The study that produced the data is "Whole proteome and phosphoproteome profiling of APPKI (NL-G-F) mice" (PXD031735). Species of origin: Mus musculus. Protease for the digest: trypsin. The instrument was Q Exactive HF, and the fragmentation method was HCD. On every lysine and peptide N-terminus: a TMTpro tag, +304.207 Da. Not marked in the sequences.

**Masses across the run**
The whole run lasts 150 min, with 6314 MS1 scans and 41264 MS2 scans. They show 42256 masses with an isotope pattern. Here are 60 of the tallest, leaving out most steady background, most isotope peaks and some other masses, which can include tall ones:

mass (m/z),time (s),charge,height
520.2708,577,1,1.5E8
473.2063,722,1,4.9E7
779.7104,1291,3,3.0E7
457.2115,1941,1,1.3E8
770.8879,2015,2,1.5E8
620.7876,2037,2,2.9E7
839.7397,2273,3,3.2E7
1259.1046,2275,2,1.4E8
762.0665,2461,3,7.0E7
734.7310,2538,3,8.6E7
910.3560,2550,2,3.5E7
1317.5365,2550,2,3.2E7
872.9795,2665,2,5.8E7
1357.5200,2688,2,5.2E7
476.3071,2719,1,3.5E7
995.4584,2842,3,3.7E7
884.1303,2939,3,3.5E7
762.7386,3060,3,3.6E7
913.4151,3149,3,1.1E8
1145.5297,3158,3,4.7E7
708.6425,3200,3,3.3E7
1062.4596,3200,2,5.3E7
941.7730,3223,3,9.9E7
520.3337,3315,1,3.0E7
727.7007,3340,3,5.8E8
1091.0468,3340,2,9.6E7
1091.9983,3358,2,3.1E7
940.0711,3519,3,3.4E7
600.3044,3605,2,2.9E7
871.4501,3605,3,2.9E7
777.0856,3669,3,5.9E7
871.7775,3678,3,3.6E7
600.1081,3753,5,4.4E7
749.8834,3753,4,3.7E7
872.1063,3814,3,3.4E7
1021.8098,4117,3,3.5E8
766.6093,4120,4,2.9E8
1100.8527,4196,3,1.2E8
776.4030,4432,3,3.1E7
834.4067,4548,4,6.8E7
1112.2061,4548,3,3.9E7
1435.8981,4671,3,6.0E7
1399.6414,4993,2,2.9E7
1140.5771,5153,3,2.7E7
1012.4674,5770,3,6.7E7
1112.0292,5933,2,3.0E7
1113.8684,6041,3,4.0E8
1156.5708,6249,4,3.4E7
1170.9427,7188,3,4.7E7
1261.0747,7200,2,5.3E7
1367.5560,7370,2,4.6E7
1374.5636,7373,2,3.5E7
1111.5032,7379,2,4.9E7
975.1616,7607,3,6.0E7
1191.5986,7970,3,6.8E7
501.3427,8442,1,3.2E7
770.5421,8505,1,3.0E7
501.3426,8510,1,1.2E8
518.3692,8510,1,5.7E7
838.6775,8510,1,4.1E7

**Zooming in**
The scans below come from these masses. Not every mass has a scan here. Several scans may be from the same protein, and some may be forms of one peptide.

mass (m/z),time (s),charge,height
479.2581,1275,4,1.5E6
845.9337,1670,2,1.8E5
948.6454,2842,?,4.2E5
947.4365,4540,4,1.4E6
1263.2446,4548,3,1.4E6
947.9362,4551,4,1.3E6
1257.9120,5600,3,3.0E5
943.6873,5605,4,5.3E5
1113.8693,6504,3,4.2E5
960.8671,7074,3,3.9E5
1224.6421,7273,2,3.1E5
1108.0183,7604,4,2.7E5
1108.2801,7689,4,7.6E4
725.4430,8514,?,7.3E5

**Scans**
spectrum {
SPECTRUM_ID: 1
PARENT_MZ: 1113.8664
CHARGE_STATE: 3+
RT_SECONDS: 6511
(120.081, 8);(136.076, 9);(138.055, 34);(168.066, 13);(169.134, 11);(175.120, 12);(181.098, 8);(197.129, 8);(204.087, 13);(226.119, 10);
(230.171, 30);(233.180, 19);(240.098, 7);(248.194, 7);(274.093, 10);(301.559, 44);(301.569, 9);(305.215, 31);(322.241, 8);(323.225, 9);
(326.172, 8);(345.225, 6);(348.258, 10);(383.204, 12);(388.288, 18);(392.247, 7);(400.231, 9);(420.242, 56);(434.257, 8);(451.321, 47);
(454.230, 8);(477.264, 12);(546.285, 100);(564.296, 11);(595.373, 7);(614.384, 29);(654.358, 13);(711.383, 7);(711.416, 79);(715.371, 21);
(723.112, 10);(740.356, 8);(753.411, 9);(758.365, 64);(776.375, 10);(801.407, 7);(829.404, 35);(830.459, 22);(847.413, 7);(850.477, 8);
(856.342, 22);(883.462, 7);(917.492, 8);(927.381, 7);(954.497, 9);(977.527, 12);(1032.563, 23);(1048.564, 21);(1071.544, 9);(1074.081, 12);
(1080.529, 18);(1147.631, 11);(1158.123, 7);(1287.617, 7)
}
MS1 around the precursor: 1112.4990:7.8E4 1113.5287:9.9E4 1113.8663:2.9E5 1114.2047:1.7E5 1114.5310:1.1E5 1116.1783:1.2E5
Leading candidate: DGS[+79.9663]PDAPAT[+79.9663]PEKEEVAFSEYK - 99%
Peak labels: y1 at 451.321, y2 at 614.384, y4 at 830.459, y5 at 977.527, y6 at 1048.564, y7 at 1147.631, y12++ at 1032.563, b1 at 420.242, b2 at 477.264, b5 at 856.342, b6 at 927.381, y13-H3PO4++ at 1074.081, y15-H3PO4++ at 1158.123, b3-H3PO4 at 546.285, b5-H3PO4 at 758.365, b6-H3PO4 at 829.404, a1 at 392.247, internal-PEKEE at 917.492, imm F at 120.081, imm Y at 136.076, cleaved tag at 305.215

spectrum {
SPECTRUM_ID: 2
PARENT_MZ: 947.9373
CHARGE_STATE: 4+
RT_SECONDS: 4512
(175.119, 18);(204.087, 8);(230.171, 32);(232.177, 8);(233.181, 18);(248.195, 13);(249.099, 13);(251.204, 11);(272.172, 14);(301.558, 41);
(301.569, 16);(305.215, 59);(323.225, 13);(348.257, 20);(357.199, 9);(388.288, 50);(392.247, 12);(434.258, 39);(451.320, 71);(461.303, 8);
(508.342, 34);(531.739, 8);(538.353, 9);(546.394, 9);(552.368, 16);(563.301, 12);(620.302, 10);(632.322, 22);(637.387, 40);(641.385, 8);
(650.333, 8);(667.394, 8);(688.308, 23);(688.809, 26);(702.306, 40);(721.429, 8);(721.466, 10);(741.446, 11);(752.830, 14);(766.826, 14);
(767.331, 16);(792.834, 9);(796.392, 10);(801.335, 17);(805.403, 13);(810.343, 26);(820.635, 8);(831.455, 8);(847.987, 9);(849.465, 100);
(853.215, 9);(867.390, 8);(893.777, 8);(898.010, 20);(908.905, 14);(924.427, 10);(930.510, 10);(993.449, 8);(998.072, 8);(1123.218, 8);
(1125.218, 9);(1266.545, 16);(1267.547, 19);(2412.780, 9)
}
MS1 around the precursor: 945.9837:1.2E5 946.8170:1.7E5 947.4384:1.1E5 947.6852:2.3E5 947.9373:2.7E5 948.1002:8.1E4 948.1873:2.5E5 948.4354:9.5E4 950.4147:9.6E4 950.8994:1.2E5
Leading candidate: EESYES[+79.9663]S[+79.9663]GEHESLTM[+15.9949]ESLKPDEGK as its M+2 isotope - 10%; or EES[+79.9663]YES[+79.9663]SGEHESLTM[+15.9949]ESLKPDEGK as its M+2 isotope - 10%; or EES[+79.9663]YESS[+79.9663]GEHESLTM[+15.9949]ESLKPDEGK as its M+2 isotope - 10%; or EESYES[+79.9663]SGEHES[+79.9663]LTM[+15.9949]ESLKPDEGK as its M+2 isotope - 5%; or anything else - 65%
Peak labels under the best match: y1 at 451.320, y2 at 508.342, y3 at 637.387, y5 at 849.465, y6++ at 641.385, y8++ at 741.446, b1 at 434.258, b2 at 563.301, b3 at 650.333, y5-H2O at 831.455, b3-H2O at 632.322, b5-H2O at 924.427, cleaved tag at 305.215

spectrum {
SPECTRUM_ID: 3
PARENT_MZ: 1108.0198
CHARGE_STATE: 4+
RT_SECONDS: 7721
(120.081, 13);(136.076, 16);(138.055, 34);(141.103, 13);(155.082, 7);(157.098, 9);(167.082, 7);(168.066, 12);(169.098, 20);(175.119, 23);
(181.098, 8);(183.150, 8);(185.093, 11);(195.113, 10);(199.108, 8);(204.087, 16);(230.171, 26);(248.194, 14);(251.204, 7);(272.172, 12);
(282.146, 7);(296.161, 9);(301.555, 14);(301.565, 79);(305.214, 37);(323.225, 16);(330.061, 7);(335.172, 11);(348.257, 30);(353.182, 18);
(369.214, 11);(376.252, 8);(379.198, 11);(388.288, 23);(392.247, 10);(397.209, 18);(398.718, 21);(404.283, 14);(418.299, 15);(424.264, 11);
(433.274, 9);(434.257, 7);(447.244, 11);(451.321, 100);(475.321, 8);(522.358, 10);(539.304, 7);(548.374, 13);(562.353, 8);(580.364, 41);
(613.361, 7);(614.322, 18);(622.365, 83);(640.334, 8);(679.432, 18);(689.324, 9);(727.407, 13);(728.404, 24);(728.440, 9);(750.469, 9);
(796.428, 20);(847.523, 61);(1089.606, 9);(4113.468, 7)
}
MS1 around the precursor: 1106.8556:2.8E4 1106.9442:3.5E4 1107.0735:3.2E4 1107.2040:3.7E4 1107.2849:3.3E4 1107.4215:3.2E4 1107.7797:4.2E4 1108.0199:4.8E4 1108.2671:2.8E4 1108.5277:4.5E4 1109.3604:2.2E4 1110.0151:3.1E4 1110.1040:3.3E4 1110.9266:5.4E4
Leading candidate: GHDLS[+79.9663]PLASDILTNTS[+79.9663]GSM[+15.9949]DEGDDYLPPTTPAVEK as its M+1 isotope - 20%; or GHDLS[+79.9663]PLASDILT[+79.9663]NTSGSM[+15.9949]DEGDDYLPPTTPAVEK as its M+1 isotope - 20%; or GHDLS[+79.9663]PLASDILTNTSGS[+79.9663]M[+15.9949]DEGDDYLPPTTPAVEK as its M+1 isotope - 15%; or GHDLS[+79.9663]PLASDILTNT[+79.9663]SGSM[+15.9949]DEGDDYLPPTTPAVEK as its M+1 isotope - 15%; or anything else - 30%
Peak labels under the best match: y1 at 451.321, y2 at 580.364, y3 at 679.432, y4 at 750.469, y5 at 847.523, y5++ at 424.264, y9++ at 622.365, b3 at 614.322, b4 at 727.407, b10++ at 689.324, y2-H2O at 562.353, y9-H2O++ at 613.361, b5-H3PO4 at 796.428, b5-H3PO4++ at 398.718, b6-H3PO4++ at 447.244, b8-H3PO4++ at 539.304, b10-H3PO4++ at 640.334, internal-PA-CO at 141.103, internal-PA at 169.098, internal-PT-H2O at 181.098, internal-PP at 195.113, internal-PT at 199.108, internal-PPT at 296.161, internal-PLAS at 369.214, internal-PPTT at 397.209, imm Y at 136.076, cleaved tag at 305.214

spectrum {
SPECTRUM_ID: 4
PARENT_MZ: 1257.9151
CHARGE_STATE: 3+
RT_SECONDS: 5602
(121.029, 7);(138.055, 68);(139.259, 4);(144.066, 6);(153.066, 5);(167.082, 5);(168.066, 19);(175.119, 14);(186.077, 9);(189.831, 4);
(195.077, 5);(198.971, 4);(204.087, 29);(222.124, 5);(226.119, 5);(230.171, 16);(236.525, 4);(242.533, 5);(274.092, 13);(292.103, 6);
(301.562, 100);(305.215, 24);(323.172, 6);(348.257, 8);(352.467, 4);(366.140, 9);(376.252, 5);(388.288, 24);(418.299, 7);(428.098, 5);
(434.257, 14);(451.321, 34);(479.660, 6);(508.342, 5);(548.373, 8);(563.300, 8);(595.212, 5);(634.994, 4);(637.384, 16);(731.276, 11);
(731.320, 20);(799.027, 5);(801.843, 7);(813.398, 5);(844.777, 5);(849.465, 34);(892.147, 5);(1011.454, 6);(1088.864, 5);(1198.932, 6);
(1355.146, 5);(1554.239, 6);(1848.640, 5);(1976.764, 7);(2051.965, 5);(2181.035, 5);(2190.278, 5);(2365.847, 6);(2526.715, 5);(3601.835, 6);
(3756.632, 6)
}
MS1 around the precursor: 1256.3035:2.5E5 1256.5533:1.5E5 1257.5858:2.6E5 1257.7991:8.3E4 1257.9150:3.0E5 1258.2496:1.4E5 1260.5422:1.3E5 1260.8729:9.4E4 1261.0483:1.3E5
Leading candidate: EESYES[+79.9663]S[+79.9663]GEHESLTMESLKPDEGK as its M+1 isotope - 20%; or EESYES[+79.9663]SGEHES[+79.9663]LTMESLKPDEGK as its M+1 isotope - 15%; or EESYES[+79.9663]SGEHESLTMES[+79.9663]LKPDEGK as its M+1 isotope - 15%; or EESYES[+79.9663]SGEHESLT[+79.9663]MESLKPDEGK as its M+1 isotope - 10%; or anything else - 40%
Peak labels under the best match: y1 at 451.321, y2 at 508.342, y3 at 637.384, y5 at 849.465, b1 at 434.257, b2 at 563.300, b4 at 813.398, b6-H3PO4 at 1011.454, cleaved tag at 305.215

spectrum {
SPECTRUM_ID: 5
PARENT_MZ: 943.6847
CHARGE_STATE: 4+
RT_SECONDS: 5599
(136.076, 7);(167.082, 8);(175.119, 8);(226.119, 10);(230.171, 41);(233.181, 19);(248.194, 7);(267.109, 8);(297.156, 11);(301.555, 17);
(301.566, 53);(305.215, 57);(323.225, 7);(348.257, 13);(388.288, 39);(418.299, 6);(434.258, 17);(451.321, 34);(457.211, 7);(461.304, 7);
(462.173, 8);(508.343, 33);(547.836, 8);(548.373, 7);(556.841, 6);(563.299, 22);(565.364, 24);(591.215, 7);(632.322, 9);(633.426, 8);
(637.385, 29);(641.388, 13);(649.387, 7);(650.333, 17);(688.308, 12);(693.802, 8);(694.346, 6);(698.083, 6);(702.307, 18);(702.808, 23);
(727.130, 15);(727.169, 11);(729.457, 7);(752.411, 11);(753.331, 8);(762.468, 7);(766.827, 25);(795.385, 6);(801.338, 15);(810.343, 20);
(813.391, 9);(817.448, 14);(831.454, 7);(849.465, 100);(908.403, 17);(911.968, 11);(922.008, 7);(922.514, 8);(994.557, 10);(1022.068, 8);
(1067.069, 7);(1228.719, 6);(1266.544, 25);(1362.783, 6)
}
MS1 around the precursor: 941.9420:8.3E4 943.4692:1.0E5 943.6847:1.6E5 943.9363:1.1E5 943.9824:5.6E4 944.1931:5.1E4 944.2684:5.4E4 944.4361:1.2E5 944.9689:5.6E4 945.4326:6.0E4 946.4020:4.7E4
Leading candidate: EESYES[+79.9663]S[+79.9663]GEHESLTMESLKPDEGK as its M+1 isotope - 70%; or EESYES[+79.9663]SGEHES[+79.9663]LTMESLKPDEGK as its M+1 isotope - 10%; or EESYESS[+79.9663]GEHES[+79.9663]LTMESLKPDEGK as its M+1 isotope - 5%
Peak labels under the best match: y1 at 451.321, y2 at 508.343, y3 at 637.385, y4 at 752.411, y5 at 849.465, y6++ at 641.388, y11++ at 922.008, y13++ at 1022.068, b1 at 434.258, b2 at 563.299, b3 at 650.333, b4 at 813.391, y5-H2O at 831.454, b3-H2O at 632.322, b4-H2O at 795.385, internal-SLK at 633.426, internal-ESLK at 762.468, imm Y at 136.076, cleaved tag at 305.215, y11++ isotope at 922.514

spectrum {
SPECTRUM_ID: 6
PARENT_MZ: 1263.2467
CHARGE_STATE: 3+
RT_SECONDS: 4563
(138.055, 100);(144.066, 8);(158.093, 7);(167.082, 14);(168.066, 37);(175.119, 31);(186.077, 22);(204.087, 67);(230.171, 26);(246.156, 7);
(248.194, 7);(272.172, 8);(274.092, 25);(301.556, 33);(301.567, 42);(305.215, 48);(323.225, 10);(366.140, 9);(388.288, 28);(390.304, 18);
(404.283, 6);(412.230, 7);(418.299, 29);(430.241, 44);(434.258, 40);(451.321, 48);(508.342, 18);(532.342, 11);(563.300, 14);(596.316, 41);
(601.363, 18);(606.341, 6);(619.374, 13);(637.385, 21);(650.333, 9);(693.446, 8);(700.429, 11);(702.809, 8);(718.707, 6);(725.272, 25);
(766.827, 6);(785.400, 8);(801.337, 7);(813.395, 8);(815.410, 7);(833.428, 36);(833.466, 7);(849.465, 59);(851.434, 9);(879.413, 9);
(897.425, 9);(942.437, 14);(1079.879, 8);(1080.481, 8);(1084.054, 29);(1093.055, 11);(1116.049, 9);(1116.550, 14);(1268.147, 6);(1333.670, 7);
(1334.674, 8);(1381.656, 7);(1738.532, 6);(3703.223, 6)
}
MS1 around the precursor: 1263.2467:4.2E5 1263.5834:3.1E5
Leading candidate: EESYES[+79.9663]S[+79.9663]GEHESLTM[+15.9949]ESLKPDEGK as its M+1 isotope - 25%; or EESYES[+79.9663]SGEHES[+79.9663]LTM[+15.9949]ESLKPDEGK as its M+1 isotope - 15%; or EESYES[+79.9663]SGEHESLTM[+15.9949]ES[+79.9663]LKPDEGK as its M+1 isotope - 15%; or EESYES[+79.9663]SGEHESLT[+79.9663]M[+15.9949]ESLKPDEGK as its M+1 isotope - 10%; or anything else - 35%
Peak labels under the best match: y1 at 451.321, y2 at 508.342, y3 at 637.385, y5 at 849.465, b1 at 434.258, b2 at 563.300, b3 at 650.333, b4 at 813.395, b5 at 942.437, y3-H2O at 619.374, a4 at 785.400, cleaved tag at 305.215

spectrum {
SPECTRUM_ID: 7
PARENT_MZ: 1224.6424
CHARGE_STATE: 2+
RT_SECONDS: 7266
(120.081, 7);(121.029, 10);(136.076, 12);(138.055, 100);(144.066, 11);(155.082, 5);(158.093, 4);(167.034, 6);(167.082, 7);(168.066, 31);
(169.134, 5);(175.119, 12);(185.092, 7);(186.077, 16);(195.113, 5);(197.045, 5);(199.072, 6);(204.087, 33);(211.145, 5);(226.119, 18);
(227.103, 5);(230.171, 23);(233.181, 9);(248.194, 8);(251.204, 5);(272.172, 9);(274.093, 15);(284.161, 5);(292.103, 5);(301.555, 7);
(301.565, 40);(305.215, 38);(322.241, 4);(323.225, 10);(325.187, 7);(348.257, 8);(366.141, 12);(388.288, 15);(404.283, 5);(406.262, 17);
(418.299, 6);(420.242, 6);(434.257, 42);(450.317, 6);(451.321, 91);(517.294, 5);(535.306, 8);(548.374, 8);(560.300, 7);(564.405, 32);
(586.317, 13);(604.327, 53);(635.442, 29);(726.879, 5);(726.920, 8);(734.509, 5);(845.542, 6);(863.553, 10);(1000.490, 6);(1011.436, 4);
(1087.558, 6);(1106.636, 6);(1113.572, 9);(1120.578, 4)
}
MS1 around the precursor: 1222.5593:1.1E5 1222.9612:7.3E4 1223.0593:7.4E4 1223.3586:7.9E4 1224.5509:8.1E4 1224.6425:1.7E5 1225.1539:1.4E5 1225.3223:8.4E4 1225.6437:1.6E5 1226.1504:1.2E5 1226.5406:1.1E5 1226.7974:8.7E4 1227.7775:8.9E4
Leading candidate: ETS[+79.9663]PETSLIQDEVALK - 98%
Peak labels: y1 at 451.321, y2 at 564.405, y3 at 635.442, y4 at 734.509, y5 at 863.553, y7 at 1106.636, b1 at 434.257, b2 at 535.306, y5-H2O at 845.542, b2-H2O at 517.294, b3-H3PO4 at 604.327, b6-H2O at 1011.436, a1 at 406.262, cleaved tag at 305.215

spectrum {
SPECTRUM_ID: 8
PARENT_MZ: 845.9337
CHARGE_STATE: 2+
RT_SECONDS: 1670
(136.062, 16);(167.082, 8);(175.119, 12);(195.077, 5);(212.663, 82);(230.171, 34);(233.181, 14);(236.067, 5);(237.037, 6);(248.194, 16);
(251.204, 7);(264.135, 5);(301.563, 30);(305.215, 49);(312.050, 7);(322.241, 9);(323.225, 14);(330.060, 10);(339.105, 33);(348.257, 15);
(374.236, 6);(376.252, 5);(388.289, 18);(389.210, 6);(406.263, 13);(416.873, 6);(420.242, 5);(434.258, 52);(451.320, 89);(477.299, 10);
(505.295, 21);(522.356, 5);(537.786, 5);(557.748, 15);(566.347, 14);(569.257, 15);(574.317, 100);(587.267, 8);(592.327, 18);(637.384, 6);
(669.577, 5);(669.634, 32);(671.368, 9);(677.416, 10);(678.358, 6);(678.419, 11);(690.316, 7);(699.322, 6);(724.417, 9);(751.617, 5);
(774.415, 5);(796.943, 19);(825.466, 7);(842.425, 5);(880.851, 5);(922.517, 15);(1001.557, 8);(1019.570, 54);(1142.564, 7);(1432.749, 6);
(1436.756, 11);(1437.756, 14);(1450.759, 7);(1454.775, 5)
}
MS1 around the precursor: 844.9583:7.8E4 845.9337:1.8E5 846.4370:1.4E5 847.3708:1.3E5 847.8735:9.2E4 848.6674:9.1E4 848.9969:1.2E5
Leading candidate: EAS[+79.9663]PPTSADK - 99%
Peak labels: y1 at 451.320, y2 at 566.347, y3 at 637.384, y4 at 724.417, y5 at 825.466, y6 at 922.517, y7 at 1019.570, b1 at 434.258, b2 at 505.295, y7-H2O at 1001.557, b3-H3PO4 at 574.317, b4-H3PO4 at 671.368, b9-H3PO4 at 1142.564, a1 at 406.263, a2 at 477.299, precursor-H3PO4++ at 796.943, internal-PPTSAD at 569.257, cleaved tag at 305.215

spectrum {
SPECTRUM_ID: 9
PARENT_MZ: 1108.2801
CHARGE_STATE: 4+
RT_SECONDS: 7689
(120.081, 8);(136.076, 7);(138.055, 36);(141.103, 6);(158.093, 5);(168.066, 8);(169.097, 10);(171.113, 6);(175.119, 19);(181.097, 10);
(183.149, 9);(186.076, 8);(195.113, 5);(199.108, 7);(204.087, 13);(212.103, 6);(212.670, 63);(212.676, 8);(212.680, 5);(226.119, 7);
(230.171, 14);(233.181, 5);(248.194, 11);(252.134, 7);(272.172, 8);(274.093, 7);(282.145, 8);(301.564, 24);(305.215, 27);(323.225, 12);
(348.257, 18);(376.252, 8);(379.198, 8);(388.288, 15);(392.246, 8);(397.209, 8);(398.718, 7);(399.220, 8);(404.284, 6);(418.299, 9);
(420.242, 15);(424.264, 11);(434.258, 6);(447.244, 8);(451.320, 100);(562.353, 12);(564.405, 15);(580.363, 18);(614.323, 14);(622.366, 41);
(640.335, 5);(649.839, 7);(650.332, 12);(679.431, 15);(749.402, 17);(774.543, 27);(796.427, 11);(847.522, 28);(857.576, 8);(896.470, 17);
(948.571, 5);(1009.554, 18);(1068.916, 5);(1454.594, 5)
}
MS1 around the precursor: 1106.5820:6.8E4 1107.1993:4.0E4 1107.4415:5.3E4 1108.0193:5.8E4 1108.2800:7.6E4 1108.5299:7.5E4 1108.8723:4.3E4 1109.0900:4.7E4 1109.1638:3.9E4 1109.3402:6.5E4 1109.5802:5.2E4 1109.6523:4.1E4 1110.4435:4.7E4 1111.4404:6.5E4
Leading candidate: GHDLS[+79.9663]PLASDILTNTS[+79.9663]GSM[+15.9949]DEGDDYLPPTTPAVEK as its M+2 isotope - 20%; or GHDLS[+79.9663]PLASDILT[+79.9663]NTSGSM[+15.9949]DEGDDYLPPTTPAVEK as its M+2 isotope - 20%; or GHDLS[+79.9663]PLASDILTNTSGS[+79.9663]M[+15.9949]DEGDDYLPPTTPAVEK as its M+2 isotope - 20%; or GHDLS[+79.9663]PLASDILTNT[+79.9663]SGSM[+15.9949]DEGDDYLPPTTPAVEK as its M+2 isotope - 15%; or anything else - 25%
Peak labels under the best match: y1 at 451.320, y2 at 580.363, y3 at 679.431, y5 at 847.522, y5++ at 424.264, y6 at 948.571, y9++ at 622.366, b3 at 614.323, y2-H2O at 562.353, b5-H3PO4 at 796.427, b5-H3PO4++ at 398.718, b6-H3PO4++ at 447.244, b10-H3PO4++ at 640.335, internal-PPTT at 397.209, imm Y at 136.076, cleaved tag at 305.215, b5-H3PO4++ isotope at 399.220

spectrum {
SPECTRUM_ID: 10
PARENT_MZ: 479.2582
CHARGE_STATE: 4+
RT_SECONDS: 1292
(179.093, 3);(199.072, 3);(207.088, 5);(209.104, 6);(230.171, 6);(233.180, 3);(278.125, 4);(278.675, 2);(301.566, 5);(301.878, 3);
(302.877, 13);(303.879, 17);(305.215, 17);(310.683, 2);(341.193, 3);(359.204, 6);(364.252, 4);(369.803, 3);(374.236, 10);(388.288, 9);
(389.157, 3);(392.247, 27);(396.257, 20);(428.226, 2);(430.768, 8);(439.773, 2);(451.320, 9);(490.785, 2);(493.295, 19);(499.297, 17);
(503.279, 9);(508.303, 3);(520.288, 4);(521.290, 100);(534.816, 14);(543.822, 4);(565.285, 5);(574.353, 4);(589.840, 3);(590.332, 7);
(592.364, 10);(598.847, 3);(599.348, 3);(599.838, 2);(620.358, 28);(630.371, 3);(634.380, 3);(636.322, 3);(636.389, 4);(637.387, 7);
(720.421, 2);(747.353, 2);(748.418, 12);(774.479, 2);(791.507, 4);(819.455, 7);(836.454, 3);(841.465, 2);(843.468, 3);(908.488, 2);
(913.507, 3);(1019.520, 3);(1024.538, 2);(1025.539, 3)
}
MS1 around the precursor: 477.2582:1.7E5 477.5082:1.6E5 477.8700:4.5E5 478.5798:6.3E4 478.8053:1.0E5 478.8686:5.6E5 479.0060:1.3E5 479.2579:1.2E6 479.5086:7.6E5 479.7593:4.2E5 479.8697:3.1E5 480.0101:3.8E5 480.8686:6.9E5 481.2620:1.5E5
Leading candidate: SEVQAHS[+79.9663]PSRK - 99%
Peak labels: y1 at 451.320, y4 at 791.507, y4++ at 396.257, b1 at 392.247, b2 at 521.290, b3 at 620.358, b4 at 748.418, b5 at 819.455, y4-NH3 at 774.479, y5-H3PO4++ at 430.768, y6-H3PO4++ at 499.297, y7-H3PO4++ at 534.816, y8-H3PO4++ at 598.847, b2-H2O at 503.279, b7-H3PO4 at 1025.539, a1 at 364.252, a2 at 493.295, a3 at 592.364, a4 at 720.421, internal-AH at 209.104, internal-PSR at 341.193, cleaved tag at 305.215, y8-H3PO4++ isotope at 599.348

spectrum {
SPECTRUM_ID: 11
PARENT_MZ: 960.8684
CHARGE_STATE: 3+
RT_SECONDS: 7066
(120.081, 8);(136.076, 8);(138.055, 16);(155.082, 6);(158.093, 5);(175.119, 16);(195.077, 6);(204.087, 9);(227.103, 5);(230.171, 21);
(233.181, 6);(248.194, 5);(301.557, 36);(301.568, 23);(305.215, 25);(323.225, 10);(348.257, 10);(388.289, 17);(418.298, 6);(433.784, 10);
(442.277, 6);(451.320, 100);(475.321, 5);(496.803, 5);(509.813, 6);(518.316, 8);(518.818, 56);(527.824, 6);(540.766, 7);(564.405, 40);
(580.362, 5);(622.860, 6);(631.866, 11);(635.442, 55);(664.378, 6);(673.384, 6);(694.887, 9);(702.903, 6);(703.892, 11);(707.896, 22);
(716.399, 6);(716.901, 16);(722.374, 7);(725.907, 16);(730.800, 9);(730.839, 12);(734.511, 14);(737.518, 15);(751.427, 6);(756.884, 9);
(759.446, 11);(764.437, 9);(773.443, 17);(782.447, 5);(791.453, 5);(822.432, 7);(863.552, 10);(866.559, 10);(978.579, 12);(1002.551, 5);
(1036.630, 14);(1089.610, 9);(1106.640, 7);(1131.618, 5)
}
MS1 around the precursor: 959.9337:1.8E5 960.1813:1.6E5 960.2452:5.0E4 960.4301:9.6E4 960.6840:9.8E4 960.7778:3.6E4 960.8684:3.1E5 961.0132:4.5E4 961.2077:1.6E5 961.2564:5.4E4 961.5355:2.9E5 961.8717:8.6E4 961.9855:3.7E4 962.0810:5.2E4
Compared with scan 7, this peptide measures about 432.31 Da heavier. Shared peaks include scan 7's y1, y2, y3, y4, y5 and y7. Shifted by that mass: that scan's b1 to 866.559 (b2 here).
Leading candidate: KETS[+79.9663]PETSLIQDEVALK - 90%; or KET[+79.9663]SPETSLIQDEVALK - 5%
Peak labels under the best match: y1 at 451.320, y2 at 564.405, y3 at 635.442, y4 at 734.511, y5 at 863.552, y6 at 978.579, y7 at 1106.640, b1 at 737.518, b2 at 866.559, b2++ at 433.784, y7-NH3 at 1089.610, b4-H3PO4 at 1036.630, b4-H3PO4++ at 518.818, b6-H3PO4++ at 631.866, b7-H2O++ at 722.374, b8-H3PO4++ at 725.907, b9-H3PO4++ at 782.447, b9-H2O++ at 822.432, internal-PE at 227.103, cleaved tag at 305.215

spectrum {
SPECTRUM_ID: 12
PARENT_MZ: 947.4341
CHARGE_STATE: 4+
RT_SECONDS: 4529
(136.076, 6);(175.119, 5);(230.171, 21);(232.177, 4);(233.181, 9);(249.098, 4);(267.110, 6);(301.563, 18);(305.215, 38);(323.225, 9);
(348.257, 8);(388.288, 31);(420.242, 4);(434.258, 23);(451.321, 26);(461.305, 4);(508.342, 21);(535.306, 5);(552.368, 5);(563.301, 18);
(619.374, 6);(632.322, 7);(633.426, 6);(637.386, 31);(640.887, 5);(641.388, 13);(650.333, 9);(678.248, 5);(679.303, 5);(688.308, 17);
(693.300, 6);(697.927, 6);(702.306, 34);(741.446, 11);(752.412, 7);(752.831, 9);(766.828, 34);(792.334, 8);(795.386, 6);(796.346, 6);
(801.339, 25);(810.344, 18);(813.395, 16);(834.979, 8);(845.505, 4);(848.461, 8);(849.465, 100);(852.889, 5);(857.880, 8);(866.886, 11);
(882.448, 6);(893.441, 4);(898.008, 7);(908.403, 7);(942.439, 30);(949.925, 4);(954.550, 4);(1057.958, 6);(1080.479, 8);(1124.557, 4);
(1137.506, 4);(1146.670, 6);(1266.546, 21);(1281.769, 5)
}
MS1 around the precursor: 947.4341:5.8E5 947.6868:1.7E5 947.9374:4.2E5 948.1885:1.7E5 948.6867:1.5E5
Leading candidate: EESYES[+79.9663]S[+79.9663]GEHESLTM[+15.9949]ESLKPDEGK - 25%; or EESYESS[+79.9663]GEHES[+79.9663]LTM[+15.9949]ESLKPDEGK - 20%; or EESYES[+79.9663]SGEHES[+79.9663]LTM[+15.9949]ESLKPDEGK - 15%; or EESYESSGEHES[+79.9663]LT[+79.9663]M[+15.9949]ESLKPDEGK - 10%; or anything else - 30%
Peak labels under the best match: y1 at 451.321, y2 at 508.342, y3 at 637.386, y4 at 752.412, y5 at 849.465, y6 at 1281.769, y6++ at 641.388, y7++ at 697.927, y8++ at 741.446, y18+++ at 893.441, b1 at 434.258, b2 at 563.301, b3 at 650.333, b4 at 813.395, b5 at 942.439, y3-H2O at 619.374, b3-H2O at 632.322, b4-H2O at 795.386, a2 at 535.306, internal-EH-H2O at 249.098, internal-EH at 267.110, internal-SLK at 633.426, imm Y at 136.076, cleaved tag at 305.215

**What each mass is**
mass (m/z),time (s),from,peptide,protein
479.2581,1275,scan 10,SEVQAHS[+79.9663]PSRK,Map2
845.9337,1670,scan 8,EAS[+79.9663]PPTSADK,Map2
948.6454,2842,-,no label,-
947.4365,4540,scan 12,EESYES[+79.9663]S[+79.9663]GEHESLTM[+15.9949]ESLKPDEGK (only a guess),"Map2, if the peptide is right"
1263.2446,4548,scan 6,EESYES[+79.9663]S[+79.9663]GEHESLTM[+15.9949]ESLKPDEGK as its M+1 isotope (only a guess),"Map2, if the peptide is right"
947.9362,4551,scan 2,EESYES[+79.9663]S[+79.9663]GEHESLTM[+15.9949]ESLKPDEGK as its M+2 isotope (only a guess),"Map2, if the peptide is right"
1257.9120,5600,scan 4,EESYES[+79.9663]S[+79.9663]GEHESLTMESLKPDEGK as its M+1 isotope (only a guess),"Map2, if the peptide is right"
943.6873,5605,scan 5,EESYES[+79.9663]S[+79.9663]GEHESLTMESLKPDEGK as its M+1 isotope (site uncertain),Map2
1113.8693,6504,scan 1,DGS[+79.9663]PDAPAT[+79.9663]PEKEEVAFSEYK,Map2
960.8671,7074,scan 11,KETS[+79.9663]PETSLIQDEVALK (site uncertain),Map2
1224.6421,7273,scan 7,ETS[+79.9663]PETSLIQDEVALK,Map2
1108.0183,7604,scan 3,GHDLS[+79.9663]PLASDILTNTS[+79.9663]GSM[+15.9949]DEGDDYLPPTTPAVEK as its M+1 isotope (only a guess),"Map2, if the peptide is right"
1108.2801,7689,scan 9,GHDLS[+79.9663]PLASDILTNTS[+79.9663]GSM[+15.9949]DEGDDYLPPTTPAVEK as its M+2 isotope (only a guess),"Map2, if the peptide is right"
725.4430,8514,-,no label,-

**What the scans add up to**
- Scans 1, 5, 7, 8, 10 and 11: 6 peptides of Microtubule-associated protein 2 (Map2, P20357). These scans cover residues 936-945, 1134-1174, 1350-1370 and 1479-1489 of its 1828 residues. Scans 2, 3, 4, 6, 9 and 12 may belong here too.